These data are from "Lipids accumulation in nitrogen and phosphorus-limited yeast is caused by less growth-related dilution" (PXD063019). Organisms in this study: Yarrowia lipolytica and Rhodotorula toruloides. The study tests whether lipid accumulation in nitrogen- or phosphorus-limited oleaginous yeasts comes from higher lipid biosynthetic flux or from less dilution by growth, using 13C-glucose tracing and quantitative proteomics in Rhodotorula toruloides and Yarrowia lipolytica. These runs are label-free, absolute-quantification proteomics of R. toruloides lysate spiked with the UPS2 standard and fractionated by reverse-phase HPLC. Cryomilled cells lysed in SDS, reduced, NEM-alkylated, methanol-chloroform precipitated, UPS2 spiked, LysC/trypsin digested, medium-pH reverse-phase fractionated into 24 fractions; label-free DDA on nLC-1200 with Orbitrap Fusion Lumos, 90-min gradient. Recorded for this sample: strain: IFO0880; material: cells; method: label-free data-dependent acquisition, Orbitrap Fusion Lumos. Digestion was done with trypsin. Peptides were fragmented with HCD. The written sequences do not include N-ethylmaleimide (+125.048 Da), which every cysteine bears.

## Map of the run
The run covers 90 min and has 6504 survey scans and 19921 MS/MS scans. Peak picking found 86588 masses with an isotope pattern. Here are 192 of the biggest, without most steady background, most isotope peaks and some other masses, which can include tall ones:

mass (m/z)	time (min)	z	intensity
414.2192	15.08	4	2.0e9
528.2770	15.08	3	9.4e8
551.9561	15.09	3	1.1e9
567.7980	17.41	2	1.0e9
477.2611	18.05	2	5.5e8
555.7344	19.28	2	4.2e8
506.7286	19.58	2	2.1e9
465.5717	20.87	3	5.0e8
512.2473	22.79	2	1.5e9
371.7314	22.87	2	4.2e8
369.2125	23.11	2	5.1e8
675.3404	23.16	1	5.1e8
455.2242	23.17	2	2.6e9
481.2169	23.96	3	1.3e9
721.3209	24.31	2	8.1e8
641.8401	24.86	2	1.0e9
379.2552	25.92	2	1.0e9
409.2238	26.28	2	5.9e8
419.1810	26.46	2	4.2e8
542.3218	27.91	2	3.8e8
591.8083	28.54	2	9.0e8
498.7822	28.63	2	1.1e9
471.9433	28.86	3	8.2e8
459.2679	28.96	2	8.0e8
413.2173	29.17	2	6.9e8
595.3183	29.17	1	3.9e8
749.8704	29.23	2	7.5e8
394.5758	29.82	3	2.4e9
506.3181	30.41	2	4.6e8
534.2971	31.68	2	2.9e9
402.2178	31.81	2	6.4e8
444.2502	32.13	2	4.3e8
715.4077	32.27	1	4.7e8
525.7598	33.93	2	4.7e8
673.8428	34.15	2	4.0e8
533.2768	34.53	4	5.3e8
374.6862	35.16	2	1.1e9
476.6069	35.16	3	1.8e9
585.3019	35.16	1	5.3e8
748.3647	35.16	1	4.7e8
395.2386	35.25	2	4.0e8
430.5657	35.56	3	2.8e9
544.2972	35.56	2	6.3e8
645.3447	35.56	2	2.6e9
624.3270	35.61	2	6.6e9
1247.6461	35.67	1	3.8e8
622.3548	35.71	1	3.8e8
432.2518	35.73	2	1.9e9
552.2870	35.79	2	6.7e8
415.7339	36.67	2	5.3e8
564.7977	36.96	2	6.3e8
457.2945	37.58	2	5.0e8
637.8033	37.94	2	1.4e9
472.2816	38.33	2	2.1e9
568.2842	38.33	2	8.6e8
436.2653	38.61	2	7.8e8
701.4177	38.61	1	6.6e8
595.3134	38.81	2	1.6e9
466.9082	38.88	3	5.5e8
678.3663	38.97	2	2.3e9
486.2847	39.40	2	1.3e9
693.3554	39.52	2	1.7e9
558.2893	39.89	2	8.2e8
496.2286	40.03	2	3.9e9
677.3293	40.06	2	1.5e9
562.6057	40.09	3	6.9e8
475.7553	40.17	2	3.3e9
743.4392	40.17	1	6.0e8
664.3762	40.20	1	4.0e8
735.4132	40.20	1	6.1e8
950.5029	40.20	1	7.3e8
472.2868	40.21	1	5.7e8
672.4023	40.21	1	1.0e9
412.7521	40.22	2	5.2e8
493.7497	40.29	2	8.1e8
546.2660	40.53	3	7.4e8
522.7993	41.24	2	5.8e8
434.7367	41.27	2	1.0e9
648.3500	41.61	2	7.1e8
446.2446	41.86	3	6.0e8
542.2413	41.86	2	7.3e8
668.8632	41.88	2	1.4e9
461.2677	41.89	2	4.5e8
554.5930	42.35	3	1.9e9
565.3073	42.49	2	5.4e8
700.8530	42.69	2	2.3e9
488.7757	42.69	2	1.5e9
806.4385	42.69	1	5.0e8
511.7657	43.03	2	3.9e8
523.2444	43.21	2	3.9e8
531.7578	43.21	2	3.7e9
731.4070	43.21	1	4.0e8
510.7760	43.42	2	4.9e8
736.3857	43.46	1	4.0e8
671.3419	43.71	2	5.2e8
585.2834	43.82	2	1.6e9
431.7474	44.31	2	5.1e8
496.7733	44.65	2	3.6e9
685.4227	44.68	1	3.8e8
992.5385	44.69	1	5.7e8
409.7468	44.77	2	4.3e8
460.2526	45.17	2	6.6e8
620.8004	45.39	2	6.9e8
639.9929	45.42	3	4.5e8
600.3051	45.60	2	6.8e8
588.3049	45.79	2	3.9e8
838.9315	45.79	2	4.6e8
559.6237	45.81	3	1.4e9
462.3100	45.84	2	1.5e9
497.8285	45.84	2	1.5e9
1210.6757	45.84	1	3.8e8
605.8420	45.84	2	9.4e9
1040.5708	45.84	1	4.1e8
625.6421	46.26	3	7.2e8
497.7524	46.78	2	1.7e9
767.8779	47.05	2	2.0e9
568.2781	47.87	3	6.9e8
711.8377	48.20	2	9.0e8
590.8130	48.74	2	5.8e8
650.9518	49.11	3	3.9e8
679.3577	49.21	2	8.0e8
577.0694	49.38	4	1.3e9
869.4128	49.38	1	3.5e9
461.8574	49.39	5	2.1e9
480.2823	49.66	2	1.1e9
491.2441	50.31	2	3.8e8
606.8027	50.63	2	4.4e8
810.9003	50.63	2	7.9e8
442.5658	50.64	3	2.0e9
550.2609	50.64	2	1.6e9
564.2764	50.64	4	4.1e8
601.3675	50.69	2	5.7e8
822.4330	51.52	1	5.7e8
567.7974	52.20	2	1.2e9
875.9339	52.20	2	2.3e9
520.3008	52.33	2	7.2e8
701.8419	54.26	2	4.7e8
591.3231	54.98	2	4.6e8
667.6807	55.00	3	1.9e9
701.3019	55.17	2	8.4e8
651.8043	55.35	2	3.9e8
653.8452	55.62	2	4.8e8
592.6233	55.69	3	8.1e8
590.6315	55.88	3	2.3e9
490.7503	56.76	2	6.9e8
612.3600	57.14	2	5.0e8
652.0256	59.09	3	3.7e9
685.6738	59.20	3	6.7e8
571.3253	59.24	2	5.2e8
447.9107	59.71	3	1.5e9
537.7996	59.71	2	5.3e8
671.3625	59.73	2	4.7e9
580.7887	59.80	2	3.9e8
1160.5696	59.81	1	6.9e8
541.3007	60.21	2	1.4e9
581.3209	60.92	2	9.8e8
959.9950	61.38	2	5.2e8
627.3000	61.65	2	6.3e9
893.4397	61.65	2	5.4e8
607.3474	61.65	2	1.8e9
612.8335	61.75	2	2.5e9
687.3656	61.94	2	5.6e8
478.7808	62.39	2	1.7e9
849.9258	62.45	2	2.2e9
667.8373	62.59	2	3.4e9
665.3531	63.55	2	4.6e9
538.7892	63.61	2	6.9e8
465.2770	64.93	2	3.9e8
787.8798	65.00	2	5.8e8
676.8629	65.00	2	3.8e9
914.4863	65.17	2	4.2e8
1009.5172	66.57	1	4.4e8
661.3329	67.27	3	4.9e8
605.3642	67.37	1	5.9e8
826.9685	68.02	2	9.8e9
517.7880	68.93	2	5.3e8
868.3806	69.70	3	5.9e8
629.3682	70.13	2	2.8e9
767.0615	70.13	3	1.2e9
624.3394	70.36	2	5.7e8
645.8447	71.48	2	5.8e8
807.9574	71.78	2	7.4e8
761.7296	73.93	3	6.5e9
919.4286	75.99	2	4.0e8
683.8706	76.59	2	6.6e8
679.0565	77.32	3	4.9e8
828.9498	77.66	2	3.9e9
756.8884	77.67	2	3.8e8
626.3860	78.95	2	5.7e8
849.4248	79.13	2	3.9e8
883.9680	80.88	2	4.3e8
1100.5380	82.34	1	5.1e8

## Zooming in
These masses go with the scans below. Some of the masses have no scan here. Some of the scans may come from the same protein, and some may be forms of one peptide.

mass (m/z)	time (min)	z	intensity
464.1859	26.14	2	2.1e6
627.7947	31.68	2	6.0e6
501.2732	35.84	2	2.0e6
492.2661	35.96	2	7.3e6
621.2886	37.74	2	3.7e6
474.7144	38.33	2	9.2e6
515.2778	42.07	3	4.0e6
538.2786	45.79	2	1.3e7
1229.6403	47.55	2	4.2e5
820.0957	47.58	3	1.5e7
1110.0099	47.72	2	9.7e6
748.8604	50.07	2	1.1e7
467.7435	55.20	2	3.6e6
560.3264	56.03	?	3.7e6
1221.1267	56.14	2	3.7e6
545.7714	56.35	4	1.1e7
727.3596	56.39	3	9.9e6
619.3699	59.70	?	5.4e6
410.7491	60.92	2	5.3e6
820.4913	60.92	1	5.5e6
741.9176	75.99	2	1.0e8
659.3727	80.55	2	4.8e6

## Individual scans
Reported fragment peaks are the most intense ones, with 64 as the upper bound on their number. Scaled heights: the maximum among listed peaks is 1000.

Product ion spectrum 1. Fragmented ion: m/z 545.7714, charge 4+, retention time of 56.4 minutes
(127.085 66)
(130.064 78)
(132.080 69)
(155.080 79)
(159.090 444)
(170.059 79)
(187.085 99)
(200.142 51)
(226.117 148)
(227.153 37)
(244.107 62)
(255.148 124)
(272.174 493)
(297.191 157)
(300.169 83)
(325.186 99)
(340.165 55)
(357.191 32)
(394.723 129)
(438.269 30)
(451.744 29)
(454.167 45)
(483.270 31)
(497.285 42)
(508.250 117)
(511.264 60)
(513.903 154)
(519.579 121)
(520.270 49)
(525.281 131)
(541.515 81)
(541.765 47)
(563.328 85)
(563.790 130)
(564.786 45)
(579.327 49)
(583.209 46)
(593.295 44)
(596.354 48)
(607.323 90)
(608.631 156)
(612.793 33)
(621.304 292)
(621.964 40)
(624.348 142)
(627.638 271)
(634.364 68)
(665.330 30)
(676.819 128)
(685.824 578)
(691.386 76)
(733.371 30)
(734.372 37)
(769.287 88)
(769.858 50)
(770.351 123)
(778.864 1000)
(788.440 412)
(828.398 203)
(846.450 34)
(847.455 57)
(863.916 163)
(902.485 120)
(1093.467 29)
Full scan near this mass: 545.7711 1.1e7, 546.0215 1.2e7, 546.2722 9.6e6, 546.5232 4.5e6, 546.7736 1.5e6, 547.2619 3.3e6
Shortlist:
* WIGPAVWEDSHNPGAYRPK - 99%
Protein: Mitochondrial import inner membrane translocase subunit Tim21 (FGENESH: predicted gene_17.174, A0A0K3CSF6)
Fragment matches:
- internal-GP-CO, 127.085
- internal-GP, 155.080
- W immonium, 159.090
- internal-GPA, 226.117
- a2+, 272.174
- b2+, 300.169
- internal-GPAV, 325.186
- b3+, 357.191
- y7++, 394.723
- y8++, 451.744
- internal-DSHN, 454.167
- a5+, 497.285
- y13+++, 519.579
- y9++, 520.270
- b5+, 525.281
- prec-NH3++++, 541.515
- prec-NH3++++ isotope, 541.765
- y4+, 563.328
- y10++, 563.790
- a6+, 596.354
- y16+++, 608.631
- y11-NH3++, 612.793
- y11++, 621.304
- b6+, 624.348
- y17+++, 627.638
- y5+, 634.364
- y18+++, 665.330
- y12-H2O++, 676.819
- y12++, 685.824
- y6+, 691.386
- y13-H2O++, 769.858
- y13-NH3++, 770.351
- y13++, 778.864
- y7+, 788.440
- y14++, 828.398
- y15++, 863.916
- y8+, 902.485

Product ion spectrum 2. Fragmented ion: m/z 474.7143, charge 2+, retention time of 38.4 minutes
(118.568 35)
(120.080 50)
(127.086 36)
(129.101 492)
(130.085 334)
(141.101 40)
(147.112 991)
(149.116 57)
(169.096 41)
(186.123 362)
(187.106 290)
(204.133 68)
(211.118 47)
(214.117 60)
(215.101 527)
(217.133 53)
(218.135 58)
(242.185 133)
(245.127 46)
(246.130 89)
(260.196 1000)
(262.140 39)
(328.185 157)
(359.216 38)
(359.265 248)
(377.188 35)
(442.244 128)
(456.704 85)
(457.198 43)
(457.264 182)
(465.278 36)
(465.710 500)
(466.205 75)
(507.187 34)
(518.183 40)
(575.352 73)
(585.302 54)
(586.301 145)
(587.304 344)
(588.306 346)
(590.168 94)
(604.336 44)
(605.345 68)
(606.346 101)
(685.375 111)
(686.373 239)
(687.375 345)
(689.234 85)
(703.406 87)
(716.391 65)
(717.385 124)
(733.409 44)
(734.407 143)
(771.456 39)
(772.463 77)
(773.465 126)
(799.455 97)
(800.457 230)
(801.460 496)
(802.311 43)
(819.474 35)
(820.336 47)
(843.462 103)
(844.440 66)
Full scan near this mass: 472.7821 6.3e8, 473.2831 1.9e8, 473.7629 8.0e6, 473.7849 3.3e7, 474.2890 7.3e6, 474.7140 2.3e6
Shortlist: no reliable match

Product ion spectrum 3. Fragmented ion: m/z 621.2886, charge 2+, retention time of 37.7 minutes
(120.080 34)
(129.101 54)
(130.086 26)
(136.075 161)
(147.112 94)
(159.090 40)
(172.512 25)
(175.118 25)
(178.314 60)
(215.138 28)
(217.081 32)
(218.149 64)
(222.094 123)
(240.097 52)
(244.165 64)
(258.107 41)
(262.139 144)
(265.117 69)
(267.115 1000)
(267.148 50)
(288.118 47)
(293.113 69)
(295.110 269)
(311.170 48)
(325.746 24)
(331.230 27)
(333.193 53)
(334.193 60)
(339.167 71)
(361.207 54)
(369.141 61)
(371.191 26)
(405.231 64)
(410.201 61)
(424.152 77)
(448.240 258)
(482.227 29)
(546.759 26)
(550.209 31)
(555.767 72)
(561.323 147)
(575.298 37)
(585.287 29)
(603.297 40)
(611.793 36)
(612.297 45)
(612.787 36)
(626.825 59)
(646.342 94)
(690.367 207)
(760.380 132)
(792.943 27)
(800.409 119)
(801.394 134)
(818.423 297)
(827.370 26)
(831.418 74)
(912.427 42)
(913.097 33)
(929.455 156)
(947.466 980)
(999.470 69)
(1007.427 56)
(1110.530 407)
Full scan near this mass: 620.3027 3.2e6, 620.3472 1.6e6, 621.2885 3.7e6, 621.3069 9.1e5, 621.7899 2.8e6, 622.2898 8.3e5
Shortlist:
* MYEQEISVDK - 99%
Protein: General negative regulator of transcription subunit 1 (AAT19DRAFT_13623, A0A2T0AC32)
Fragment matches:
- y1-H2O+, 129.101
- y1-NH3+, 130.086
- Y immonium, 136.075
- y1+, 147.112
- internal-EQ-H2O, 240.097
- internal-EQ, 258.107
- y2+, 262.139
- internal-YE-CO, 265.117
- a2+, 267.115
- internal-YE, 293.113
- b2+, 295.110
- y3+, 361.207
- internal-QEI, 371.191
- b3+, 424.152
- y4+, 448.240
- y9-H2O++, 546.759
- internal-YEQE, 550.209
- y9++, 555.767
- y5+, 561.323
- y6+, 690.367
- y7-H2O+, 800.409
- y7-NH3+, 801.394
- y7+, 818.423
- y8-H2O+, 929.455
- y8+, 947.466
- y9+, 1110.530

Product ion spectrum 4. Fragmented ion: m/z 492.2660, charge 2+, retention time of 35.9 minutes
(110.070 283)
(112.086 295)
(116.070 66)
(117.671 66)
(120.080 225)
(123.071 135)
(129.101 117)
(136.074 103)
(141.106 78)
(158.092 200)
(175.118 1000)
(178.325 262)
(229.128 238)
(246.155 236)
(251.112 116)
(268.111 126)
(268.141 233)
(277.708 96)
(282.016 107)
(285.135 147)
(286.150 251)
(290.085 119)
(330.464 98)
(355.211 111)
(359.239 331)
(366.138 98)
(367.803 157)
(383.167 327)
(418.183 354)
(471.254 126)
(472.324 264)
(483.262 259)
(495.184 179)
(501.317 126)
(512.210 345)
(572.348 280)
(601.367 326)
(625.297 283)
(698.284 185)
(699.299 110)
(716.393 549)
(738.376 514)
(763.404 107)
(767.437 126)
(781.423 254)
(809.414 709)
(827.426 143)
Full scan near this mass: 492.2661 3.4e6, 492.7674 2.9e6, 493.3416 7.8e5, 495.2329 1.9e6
Shortlist:
* (pyro)-QRDELLAR - 99%
Protein: Structural maintenance of chromosomes protein (AAT19DRAFT_14182, A0A2T0AAX7)
Fragment matches:
- R-NH3 immonium, 112.086
- y1-NH3+, 158.092
- y1+, 175.118
- y2-NH3+, 229.128
- y2+, 246.155
- b2-NH3+, 251.112
- b2+, 268.141
- y3+, 359.239
- b3-NH3+, 366.138
- b3+, 383.167
- y4+, 472.324
- prec-H2O++, 483.262
- b4-NH3+, 495.184
- b4+, 512.210
- y5+, 601.367
- b5+, 625.297
- y6+, 716.393
- b6+, 738.376
- a7+, 781.423
- b7+, 809.414

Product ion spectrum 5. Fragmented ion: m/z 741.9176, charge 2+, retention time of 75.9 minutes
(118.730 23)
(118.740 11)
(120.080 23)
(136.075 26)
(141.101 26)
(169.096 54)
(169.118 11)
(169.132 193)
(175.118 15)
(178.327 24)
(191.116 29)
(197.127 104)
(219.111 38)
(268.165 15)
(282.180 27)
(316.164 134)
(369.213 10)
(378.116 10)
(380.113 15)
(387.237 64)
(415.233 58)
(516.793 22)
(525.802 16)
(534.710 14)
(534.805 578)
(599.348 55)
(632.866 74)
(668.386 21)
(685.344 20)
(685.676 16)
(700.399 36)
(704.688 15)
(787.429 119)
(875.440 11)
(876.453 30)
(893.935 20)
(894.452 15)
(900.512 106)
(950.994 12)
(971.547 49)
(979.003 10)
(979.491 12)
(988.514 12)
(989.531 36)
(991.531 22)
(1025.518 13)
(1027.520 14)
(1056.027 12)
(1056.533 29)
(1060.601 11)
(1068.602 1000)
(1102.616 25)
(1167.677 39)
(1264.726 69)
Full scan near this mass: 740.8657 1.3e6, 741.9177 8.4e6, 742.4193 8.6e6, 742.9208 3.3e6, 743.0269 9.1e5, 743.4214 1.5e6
Shortlist:
* FAPVPALSTPDLVR - 99%
Protein: General negative regulator of transcription subunit 1 (AAT19DRAFT_13623, A0A2T0AC32)
Fragment matches:
- F immonium, 120.080
- internal-AP-CO, 141.101
- internal-AP, 169.096
- internal-PV-CO, 169.132
- y1+, 175.118
- a2+, 191.116
- internal-PV, 197.127
- b2+, 219.111
- internal-APV, 268.165
- internal-PAL, 282.180
- b3+, 316.164
- internal-PALS, 369.213
- a4+, 387.237
- b4+, 415.233
- y10-H2O++, 525.802
- y10++, 534.805
- y5+, 599.348
- y12++, 632.866
- y13++, 668.386
- y6+, 700.399
- y7+, 787.429
- y8+, 900.512
- y9+, 971.547
- y10+, 1068.602
- y11+, 1167.677
- y12+, 1264.726

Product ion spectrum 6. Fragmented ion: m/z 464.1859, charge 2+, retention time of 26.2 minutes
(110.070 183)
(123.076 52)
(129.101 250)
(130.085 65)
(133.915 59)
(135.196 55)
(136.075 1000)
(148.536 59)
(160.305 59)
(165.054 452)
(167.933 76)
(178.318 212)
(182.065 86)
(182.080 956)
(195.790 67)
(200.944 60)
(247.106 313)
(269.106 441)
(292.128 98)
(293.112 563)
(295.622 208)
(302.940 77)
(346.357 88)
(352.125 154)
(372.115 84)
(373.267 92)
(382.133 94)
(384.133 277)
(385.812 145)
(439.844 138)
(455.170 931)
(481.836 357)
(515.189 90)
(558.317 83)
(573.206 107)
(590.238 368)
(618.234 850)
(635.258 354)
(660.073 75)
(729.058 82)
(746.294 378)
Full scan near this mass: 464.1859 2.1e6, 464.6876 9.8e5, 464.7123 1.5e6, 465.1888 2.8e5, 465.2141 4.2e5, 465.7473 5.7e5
Shortlist:
* MHDAYQY - 95%
Protein: HECT-type E3 ubiquitin transferase (FGENESH: predicted gene_1.791, A0A0K3C8X7)
Fragment matches:
- H immonium, 110.070
- Y immonium, 136.075
- y1+, 182.080
- b2+, 269.106
- y2-H2O+, 292.128
- y2-NH3+, 293.112
- b3+, 384.133
- b4+, 455.170
- a5+, 590.238
- b5+, 618.234
- b6+, 746.294

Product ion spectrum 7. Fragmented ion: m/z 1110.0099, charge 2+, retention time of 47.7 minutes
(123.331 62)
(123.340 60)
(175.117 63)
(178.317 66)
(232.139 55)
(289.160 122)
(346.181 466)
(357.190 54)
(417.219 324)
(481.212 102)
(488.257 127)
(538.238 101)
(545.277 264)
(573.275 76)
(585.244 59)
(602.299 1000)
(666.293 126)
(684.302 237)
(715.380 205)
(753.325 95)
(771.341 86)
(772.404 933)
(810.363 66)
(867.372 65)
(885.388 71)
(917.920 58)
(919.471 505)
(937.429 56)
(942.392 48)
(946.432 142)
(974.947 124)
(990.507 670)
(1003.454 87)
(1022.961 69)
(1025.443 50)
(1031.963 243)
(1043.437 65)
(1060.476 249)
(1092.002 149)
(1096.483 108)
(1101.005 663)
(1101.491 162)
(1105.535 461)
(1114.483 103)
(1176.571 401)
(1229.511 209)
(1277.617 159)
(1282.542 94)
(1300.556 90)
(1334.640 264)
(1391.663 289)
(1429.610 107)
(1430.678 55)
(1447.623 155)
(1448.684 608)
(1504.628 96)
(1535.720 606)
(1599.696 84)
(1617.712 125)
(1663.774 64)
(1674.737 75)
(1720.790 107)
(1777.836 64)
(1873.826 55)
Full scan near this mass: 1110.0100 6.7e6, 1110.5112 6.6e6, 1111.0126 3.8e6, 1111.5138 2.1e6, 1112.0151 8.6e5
Shortlist:
* VGGGGGGGGQSGGGTADAFGLGGAAGGGR - 99%
Protein: Methylated-DNA-[protein]-cysteine S-methyltransferase DNA binding domain-containing protein (FGENESH: predicted gene_12.177, A0A0K3CSJ0)
Fragment matches:
- y1+, 175.117
- y2+, 232.139
- y3+, 289.160
- y4+, 346.181
- y5+, 417.219
- b8-H2O+, 481.212
- y6+, 488.257
- b9-H2O+, 538.238
- y7+, 545.277
- y8+, 602.299
- b10-H2O+, 666.293
- b10+, 684.302
- y9+, 715.380
- b11-H2O+, 753.325
- b11+, 771.341
- y10+, 772.404
- b13-H2O+, 867.372
- b13+, 885.388
- y23++, 917.920
- y11+, 919.471
- y24-H2O++, 937.429
- b14+, 942.392
- y24++, 946.432
- y25++, 974.947
- y12+, 990.507
- y26++, 1003.454
- y27-H2O++, 1022.961
- b15-H2O+, 1025.443
- y27++, 1031.963
- b15+, 1043.437
- y28++, 1060.476
- b16-H2O+, 1096.483
- prec-H2O++, 1101.005
- prec-NH3++, 1101.491
- y13+, 1105.535
- b16+, 1114.483
- y14+, 1176.571
- b17+, 1229.511
- y15+, 1277.617
- b18-H2O+, 1282.542
- b18+, 1300.556
- y16+, 1334.640
- y17+, 1391.663
- b19-H2O+, 1429.610
- y18-H2O+, 1430.678
- b19+, 1447.623
- y18+, 1448.684
- b20+, 1504.628
- y19+, 1535.720
- b21-H2O+, 1599.696
- b21+, 1617.712
- y20+, 1663.774
- b22+, 1674.737
- y21+, 1720.790
- b25+, 1873.826

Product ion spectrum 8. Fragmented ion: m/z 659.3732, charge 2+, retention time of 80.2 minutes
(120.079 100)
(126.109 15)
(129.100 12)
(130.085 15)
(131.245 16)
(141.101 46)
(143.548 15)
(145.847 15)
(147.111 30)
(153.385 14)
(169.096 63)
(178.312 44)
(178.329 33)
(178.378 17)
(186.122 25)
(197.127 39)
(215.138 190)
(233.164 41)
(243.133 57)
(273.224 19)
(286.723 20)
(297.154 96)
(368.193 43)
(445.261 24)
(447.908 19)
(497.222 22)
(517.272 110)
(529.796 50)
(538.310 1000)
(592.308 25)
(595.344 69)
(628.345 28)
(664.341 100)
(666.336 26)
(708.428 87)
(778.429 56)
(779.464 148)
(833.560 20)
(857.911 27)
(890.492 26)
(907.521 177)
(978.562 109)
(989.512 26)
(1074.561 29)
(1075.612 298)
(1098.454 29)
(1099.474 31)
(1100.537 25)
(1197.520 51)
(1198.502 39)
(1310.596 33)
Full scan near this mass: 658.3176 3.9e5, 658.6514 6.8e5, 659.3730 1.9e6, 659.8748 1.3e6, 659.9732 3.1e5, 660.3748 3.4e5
Shortlist:
* ELPAQALFTSIK - 99%
Protein: RHTO0S26e00980g1_1 (RHTO0S_26e00980g, A0A061BJ30)
Fragment matches:
- F immonium, 120.079
- y1-NH3+, 130.085
- internal-PA-CO, 141.101
- y1+, 147.111
- internal-PA, 169.096
- a2+, 215.138
- b2+, 243.133
- internal-PAQ, 297.154
- internal-PAQA, 368.193
- y8-H2O++, 445.261
- y10-NH3++, 529.796
- y10++, 538.310
- b6-H2O+, 592.308
- y5+, 595.344
- internal-PAQALF, 628.345
- y6+, 708.428
- y7+, 779.464
- y8-NH3+, 890.492
- y8+, 907.521
- y9+, 978.562
- y10+, 1075.612

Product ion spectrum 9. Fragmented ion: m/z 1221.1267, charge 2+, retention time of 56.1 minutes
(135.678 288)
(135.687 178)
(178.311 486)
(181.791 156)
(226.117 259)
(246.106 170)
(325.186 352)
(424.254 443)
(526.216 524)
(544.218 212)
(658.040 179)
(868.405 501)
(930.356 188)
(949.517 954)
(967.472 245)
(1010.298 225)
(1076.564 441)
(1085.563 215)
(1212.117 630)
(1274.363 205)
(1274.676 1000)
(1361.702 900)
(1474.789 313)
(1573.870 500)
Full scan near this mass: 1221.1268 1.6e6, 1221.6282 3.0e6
Shortlist:
* (pyro)-QTETTPQVVLSPTPSQSSSLSRK - 90%
Protein: cAMP-dependent protein kinase (AAT19DRAFT_16605, A0A2T0A3U3)
Fragment matches:
- internal-PQ, 226.117
- internal-PQV, 325.186
- internal-PQVV, 424.254
- b5-H2O+, 526.216
- b5+, 544.218
- b8+, 868.405
- y18++, 949.517
- b9+, 967.472
- y10+, 1076.564
- prec-H2O++, 1212.117
- y12+, 1274.676
- y13+, 1361.702
- y14+, 1474.789
- y15+, 1573.870

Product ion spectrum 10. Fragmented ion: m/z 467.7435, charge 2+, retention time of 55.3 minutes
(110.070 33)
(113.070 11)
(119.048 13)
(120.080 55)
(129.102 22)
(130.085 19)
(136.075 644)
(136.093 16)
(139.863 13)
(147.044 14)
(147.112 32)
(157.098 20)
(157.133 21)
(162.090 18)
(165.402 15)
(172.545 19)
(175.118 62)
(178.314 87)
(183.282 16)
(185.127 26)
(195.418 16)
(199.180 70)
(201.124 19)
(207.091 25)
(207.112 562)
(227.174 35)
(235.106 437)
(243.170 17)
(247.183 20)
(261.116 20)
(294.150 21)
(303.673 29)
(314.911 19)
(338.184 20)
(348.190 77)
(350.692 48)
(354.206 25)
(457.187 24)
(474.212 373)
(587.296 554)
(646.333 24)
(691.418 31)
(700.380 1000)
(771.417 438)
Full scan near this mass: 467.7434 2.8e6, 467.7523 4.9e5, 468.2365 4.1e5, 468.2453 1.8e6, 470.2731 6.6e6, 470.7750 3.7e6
Shortlist:
* YALICAR - 85%
Protein: Endoplasmic reticulum junction formation protein lunapark (FGENESH: predicted gene_2.153, A0A0K3C8D3)
Fragment matches:
- Y immonium, 136.075
- internal-AL-CO, 157.133
- y1+, 175.118
- internal-AL, 185.127
- internal-LI-CO, 199.180
- a2+, 207.112
- internal-LI, 227.174
- b2+, 235.106
- y4++, 294.150
- b3+, 348.190
- y5++, 350.692
- y3-NH3+, 457.187
- y3+, 474.212
- y4+, 587.296
- y5+, 700.380
- y6+, 771.417

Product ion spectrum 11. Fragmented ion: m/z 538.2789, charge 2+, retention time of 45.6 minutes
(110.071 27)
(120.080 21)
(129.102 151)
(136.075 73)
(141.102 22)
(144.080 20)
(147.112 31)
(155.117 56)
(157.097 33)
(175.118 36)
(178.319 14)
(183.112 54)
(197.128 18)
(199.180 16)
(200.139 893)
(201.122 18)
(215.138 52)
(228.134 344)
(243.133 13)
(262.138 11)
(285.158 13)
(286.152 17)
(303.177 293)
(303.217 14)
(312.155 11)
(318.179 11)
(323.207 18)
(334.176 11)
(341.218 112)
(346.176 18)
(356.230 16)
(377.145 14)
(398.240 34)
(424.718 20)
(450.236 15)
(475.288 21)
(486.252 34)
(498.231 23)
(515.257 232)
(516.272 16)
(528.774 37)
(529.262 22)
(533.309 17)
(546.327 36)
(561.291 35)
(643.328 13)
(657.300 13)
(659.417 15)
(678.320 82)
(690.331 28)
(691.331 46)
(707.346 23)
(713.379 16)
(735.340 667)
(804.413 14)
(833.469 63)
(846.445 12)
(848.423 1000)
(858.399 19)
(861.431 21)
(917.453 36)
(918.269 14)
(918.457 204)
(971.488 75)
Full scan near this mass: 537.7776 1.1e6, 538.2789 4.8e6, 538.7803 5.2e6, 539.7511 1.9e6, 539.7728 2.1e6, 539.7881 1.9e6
Shortlist:
* NILGYPDQR - 95%
Protein: HECT-type E3 ubiquitin transferase (FGENESH: predicted gene_1.791, A0A0K3C8X7)
Fragment matches:
- Y immonium, 136.075
- y1+, 175.118
- a2+, 200.139
- b2+, 228.134
- y2-NH3+, 286.152
- y2+, 303.177
- b3-H2O+, 323.207
- internal-LGY, 334.176
- b3+, 341.218
- b4+, 398.240
- y7++, 424.718
- y4-NH3+, 498.231
- y4+, 515.257
- y5+, 678.320
- y6+, 735.340
- y7+, 848.423

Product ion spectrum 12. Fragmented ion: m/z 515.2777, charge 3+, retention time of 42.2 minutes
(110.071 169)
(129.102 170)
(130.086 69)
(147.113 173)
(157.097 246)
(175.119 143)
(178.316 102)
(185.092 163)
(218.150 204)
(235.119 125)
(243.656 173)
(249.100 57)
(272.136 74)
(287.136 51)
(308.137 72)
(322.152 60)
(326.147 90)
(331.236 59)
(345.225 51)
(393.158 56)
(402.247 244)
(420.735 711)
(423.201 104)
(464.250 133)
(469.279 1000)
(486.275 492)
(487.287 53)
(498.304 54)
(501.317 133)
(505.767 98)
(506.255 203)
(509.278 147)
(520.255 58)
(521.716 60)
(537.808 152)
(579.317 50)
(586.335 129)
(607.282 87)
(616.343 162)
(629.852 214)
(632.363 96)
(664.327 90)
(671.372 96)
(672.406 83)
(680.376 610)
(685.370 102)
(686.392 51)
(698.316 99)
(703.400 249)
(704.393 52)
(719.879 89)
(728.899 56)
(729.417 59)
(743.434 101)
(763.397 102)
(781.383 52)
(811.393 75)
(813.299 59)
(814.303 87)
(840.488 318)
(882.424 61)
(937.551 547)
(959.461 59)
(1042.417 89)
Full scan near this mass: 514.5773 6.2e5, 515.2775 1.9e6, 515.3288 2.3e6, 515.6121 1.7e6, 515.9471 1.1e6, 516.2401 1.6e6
Shortlist:
* SPTSPHPPASVPTLR - 99%
Protein: PX domain-containing protein (AAT19DRAFT_12036, A0A2T0AF50)
Fragment matches:
- H immonium, 110.071
- a2+, 157.097
- y1+, 175.119
- b2+, 185.092
- internal-PH, 235.119
- y4++, 243.656
- internal-SPH, 322.152
- internal-TSPH, 423.201
- y9++, 469.279
- prec-H2O+++, 509.278
- internal-PTSPH, 520.255
- y10++, 537.808
- y11++, 586.335
- b6+, 607.282
- y12++, 629.852
- y13-H2O++, 671.372
- y6+, 672.406
- y13++, 680.376
- b14++, 685.370
- y14++, 728.899
- y7+, 743.434
- y8+, 840.488
- y9+, 937.551
- b10+, 959.461

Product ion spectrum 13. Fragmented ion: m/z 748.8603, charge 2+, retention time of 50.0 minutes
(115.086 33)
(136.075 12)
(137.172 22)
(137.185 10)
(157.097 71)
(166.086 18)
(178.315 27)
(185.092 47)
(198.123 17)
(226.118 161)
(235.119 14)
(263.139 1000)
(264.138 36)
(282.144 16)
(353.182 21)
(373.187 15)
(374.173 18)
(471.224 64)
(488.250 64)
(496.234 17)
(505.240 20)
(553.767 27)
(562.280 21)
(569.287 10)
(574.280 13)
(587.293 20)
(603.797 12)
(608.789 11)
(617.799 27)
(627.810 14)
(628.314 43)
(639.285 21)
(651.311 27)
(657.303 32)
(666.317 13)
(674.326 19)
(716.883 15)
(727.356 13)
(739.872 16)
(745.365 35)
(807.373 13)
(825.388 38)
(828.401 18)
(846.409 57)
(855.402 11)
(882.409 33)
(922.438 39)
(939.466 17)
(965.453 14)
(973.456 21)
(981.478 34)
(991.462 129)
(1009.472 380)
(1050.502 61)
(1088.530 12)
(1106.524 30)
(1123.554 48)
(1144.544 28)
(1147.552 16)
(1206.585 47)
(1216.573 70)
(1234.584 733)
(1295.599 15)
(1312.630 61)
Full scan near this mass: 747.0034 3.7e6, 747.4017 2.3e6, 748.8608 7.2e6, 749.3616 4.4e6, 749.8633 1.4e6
Shortlist:
* SPPAPHSATYPQPF - 99%
Protein: RHTO0S01e03246g1_1 (RHTO0S_01e03246g, A0A061AJX2)
Fragment matches:
- Y immonium, 136.075
- a2+, 157.097
- y1+, 166.086
- b2+, 185.092
- internal-PQ-CO, 198.123
- internal-PQ, 226.118
- internal-PH, 235.119
- y2+, 263.139
- b3-H2O+, 264.138
- b3+, 282.144
- b4+, 353.182
- b8++, 373.187
- y3-NH3+, 374.173
- y4-NH3+, 471.224
- y4+, 488.250
- b10-H2O++, 496.234
- b10++, 505.240
- b11++, 553.767
- b6-H2O+, 569.287
- b6+, 587.293
- b12-H2O++, 608.789
- b12++, 617.799
- y5+, 651.311
- internal-PHSATY, 657.303
- b13++, 666.317
- b7+, 674.326
- b8-H2O+, 727.356
- b8+, 745.365
- b9-H2O+, 828.401
- b9+, 846.409
- a10+, 981.478
- b10-H2O+, 991.462
- b10+, 1009.472
- b11+, 1106.524
- y10+, 1144.544
- a12+, 1206.585
- b12-H2O+, 1216.573
- b12+, 1234.584
- y12-NH3+, 1295.599
- y12+, 1312.630

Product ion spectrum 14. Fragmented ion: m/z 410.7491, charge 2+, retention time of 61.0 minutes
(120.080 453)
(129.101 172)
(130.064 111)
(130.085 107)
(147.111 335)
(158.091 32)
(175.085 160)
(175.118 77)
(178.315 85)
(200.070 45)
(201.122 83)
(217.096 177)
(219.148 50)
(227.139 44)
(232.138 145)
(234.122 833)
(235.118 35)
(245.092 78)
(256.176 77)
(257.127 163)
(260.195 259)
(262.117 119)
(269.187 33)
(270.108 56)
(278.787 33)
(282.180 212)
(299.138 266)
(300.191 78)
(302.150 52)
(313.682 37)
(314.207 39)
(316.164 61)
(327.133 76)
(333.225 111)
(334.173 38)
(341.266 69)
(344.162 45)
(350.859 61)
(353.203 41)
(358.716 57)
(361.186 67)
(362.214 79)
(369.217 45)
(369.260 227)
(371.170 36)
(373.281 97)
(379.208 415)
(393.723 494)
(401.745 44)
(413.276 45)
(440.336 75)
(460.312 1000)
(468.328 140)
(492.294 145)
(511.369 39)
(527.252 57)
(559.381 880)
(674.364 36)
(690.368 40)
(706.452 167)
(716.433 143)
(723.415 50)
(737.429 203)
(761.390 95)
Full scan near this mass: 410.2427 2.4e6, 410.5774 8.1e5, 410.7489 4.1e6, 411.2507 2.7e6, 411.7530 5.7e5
Shortlist:
* NFVSLLK - 95%
Protein: BY PROTMAP: gi|342321265|gb|EGU13199.1| Proteophosphoglycan ppg4 [Rhodotorula glutinis ATCC 204091] (FGENESH: predicted gene_9.430, A0A0K3CJV9)
Fragment matches:
- F immonium, 120.080
- y1-H2O+, 129.101
- y1-NH3+, 130.085
- y1+, 147.111
- internal-SL, 201.122
- a2+, 234.122
- b2-NH3+, 245.092
- y2+, 260.195
- b2+, 262.117
- internal-VSL-H2O, 282.180
- internal-VSL, 300.191
- internal-SLL, 314.207
- internal-FVS-H2O, 316.164
- internal-FVS, 334.173
- b3-NH3+, 344.162
- b3+, 361.186
- y3+, 373.281
- prec-H2O++, 401.745
- internal-VSLL, 413.276
- y4+, 460.312
- y5+, 559.381
- y6+, 706.452

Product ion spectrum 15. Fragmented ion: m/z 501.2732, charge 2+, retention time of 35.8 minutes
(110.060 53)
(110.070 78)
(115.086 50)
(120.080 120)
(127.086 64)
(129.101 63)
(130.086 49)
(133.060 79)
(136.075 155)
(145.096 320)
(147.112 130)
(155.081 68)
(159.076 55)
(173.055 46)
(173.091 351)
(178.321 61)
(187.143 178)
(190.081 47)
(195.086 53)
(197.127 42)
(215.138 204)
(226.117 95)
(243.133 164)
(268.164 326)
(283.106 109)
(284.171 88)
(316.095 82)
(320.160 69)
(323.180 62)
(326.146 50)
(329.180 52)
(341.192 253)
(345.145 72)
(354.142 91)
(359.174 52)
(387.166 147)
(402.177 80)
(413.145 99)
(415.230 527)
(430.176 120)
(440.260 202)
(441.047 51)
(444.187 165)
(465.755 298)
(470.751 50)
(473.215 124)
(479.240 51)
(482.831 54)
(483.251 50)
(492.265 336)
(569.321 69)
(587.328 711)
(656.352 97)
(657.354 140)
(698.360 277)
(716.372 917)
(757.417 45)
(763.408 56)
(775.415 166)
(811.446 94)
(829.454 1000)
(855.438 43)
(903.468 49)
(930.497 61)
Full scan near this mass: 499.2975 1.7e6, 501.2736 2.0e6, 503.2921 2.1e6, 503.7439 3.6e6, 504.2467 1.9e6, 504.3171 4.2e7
Shortlist:
* ATLEFVGHK - 99%
Protein: General negative regulator of transcription subunit 1 (AAT19DRAFT_13623, A0A2T0AC32)
Fragment matches:
- H immonium, 110.070
- F immonium, 120.080
- y1-H2O+, 129.101
- y1-NH3+, 130.086
- a2+, 145.096
- y1+, 147.112
- b2-H2O+, 155.081
- b2+, 173.091
- internal-TL-CO, 187.143
- internal-GH, 195.086
- internal-TL-H2O, 197.127
- internal-TL, 215.138
- internal-LE, 243.133
- b3-H2O+, 268.164
- y2+, 284.171
- y3-H2O+, 323.180
- y3+, 341.192
- y7++, 415.230
- y4+, 440.260
- y8++, 465.755
- prec-H2O++, 492.265
- y5+, 587.328
- y6-H2O+, 698.360
- y6+, 716.372
- y7-H2O+, 811.446
- y7+, 829.454
- b8+, 855.438
- y8+, 930.497

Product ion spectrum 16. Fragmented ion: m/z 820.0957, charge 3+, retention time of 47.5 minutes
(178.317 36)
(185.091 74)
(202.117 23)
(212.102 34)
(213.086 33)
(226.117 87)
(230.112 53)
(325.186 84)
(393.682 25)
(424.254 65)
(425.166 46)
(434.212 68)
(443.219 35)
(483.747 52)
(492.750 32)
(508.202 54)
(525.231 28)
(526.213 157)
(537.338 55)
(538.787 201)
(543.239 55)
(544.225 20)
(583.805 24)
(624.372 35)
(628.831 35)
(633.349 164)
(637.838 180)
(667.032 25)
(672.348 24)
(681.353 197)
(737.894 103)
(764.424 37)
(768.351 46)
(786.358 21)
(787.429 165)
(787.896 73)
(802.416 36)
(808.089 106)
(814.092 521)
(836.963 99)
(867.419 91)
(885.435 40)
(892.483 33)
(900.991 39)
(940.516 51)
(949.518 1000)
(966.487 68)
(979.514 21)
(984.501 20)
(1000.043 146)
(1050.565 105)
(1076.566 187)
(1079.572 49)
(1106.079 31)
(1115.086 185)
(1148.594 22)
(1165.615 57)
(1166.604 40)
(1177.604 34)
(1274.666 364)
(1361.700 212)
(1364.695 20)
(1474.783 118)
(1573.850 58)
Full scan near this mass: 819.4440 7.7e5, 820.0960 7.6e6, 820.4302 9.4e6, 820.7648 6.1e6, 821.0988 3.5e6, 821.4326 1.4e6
Compared with scan 9, the neutral mass is about 17.03 Da heavier. The peaks in common include that scan's y10+, y12+, y13+, y14+, y15+ and y18++. Moved by the same mass: that scan's b8+ to 885.435, b9+ to 984.501.
Shortlist:
* QTETTPQVVLSPTPSQSSSLSRK - 99%
Protein: cAMP-dependent protein kinase (AAT19DRAFT_16605, A0A2T0A3U3)
Fragment matches:
- internal-SP, 185.091
- a2+, 202.117
- b2-H2O+, 212.102
- b2-NH3+, 213.086
- internal-PQ, 226.117
- b2+, 230.112
- internal-PQV, 325.186
- internal-PQVV, 424.254
- internal-PQVVL, 537.338
- y10++, 538.787
- b5-H2O+, 543.239
- b5-NH3+, 544.225
- internal-PQVVLS, 624.372
- y12-H2O++, 628.831
- y12++, 637.838
- y13-H2O++, 672.348
- y13++, 681.353
- y14++, 737.894
- y7+, 764.424
- b7-H2O+, 768.351
- b7+, 786.358
- y15++, 787.429
- prec-H2O+++, 814.092
- y16++, 836.963
- b8-H2O+, 867.419
- b8+, 885.435
- y8+, 892.483
- y17++, 900.991
- y18-H2O++, 940.516
- y18++, 949.518
- b9-H2O+, 966.487
- y9+, 979.514
- b9+, 984.501
- y19++, 1000.043
- y20++, 1050.565
- y10+, 1076.566
- b10-H2O+, 1079.572
- y21-H2O++, 1106.079
- y21++, 1115.086
- y22++, 1165.615
- b11-H2O+, 1166.604
- y11+, 1177.604
- y12+, 1274.666
- y13+, 1361.700
- b13-H2O+, 1364.695
- y14+, 1474.783
- y15+, 1573.850

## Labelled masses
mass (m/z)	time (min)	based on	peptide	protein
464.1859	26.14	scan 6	MHDAYQY	HECT-type E3 ubiquitin transferase (A0A0K3C8X7)
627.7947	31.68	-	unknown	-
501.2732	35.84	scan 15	ATLEFVGHK	General negative regulator of transcription subunit 1 (A0A2T0AC32)
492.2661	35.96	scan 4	(pyro)-QRDELLAR	Structural maintenance of chromosomes protein (A0A2T0AAX7)
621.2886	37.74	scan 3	MYEQEISVDK	General negative regulator of transcription subunit 1 (A0A2T0AC32)
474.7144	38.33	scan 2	unknown	-
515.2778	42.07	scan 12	SPTSPHPPASVPTLR	PX domain-containing protein (A0A2T0AF50)
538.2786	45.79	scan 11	NILGYPDQR	HECT-type E3 ubiquitin transferase (A0A0K3C8X7)
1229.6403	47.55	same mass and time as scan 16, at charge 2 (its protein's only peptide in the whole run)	QTETTPQVVLSPTPSQSSSLSRK	cAMP-dependent protein kinase (A0A2T0A3U3) (rests on one peptide)
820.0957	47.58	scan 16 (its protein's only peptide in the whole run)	QTETTPQVVLSPTPSQSSSLSRK	cAMP-dependent protein kinase (A0A2T0A3U3) (rests on one peptide)
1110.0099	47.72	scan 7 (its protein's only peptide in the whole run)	VGGGGGGGGQSGGGTADAFGLGGAAGGGR	Methylated-DNA-[protein]-cysteine S-methyltransferase DNA binding domain-containing protein (A0A0K3CSJ0) (rests on one peptide)
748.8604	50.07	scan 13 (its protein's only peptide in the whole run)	SPPAPHSATYPQPF	RHTO0S01e03246g1_1 (A0A061AJX2) (rests on one peptide)
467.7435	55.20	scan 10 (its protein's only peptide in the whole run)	YALICAR	Endoplasmic reticulum junction formation protein lunapark (A0A0K3C8D3) (rests on one peptide)
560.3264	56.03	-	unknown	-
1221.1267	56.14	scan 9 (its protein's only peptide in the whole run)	(pyro)-QTETTPQVVLSPTPSQSSSLSRK	cAMP-dependent protein kinase (A0A2T0A3U3) (rests on one peptide)
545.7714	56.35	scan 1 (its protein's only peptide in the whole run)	WIGPAVWEDSHNPGAYRPK	Mitochondrial import inner membrane translocase subunit Tim21 (A0A0K3CSF6) (rests on one peptide)
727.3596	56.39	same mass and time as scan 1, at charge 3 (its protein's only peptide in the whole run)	WIGPAVWEDSHNPGAYRPK	Mitochondrial import inner membrane translocase subunit Tim21 (A0A0K3CSF6) (rests on one peptide)
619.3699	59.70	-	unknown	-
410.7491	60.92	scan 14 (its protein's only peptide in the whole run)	NFVSLLK	BY PROTMAP: gi|342321265|gb|EGU13199.1| Proteophosphoglycan ppg4 [Rhodotorula glutinis ATCC 204091] (A0A0K3CJV9) (rests on one peptide)
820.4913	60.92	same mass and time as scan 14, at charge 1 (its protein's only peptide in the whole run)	NFVSLLK	BY PROTMAP: gi|342321265|gb|EGU13199.1| Proteophosphoglycan ppg4 [Rhodotorula glutinis ATCC 204091] (A0A0K3CJV9) (rests on one peptide)
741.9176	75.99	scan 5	FAPVPALSTPDLVR	General negative regulator of transcription subunit 1 (A0A2T0AC32)
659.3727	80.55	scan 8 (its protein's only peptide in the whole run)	ELPAQALFTSIK	RHTO0S26e00980g1_1 (A0A061BJ30) (rests on one peptide)

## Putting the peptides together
- Scans 3, 5 and 15: 3 peptides of General negative regulator of transcription subunit 1 (AAT19DRAFT_13623, A0A2T0AC32). These scans cover residues 7-20, 382-390 and 486-495 of its 2001 residues.
- Scans 6 and 11: 2 peptides of HECT-type E3 ubiquitin transferase (FGENESH: predicted gene_1.791, A0A0K3C8X7). These scans cover residues 584-592 and 955-961 of its 2059 residues.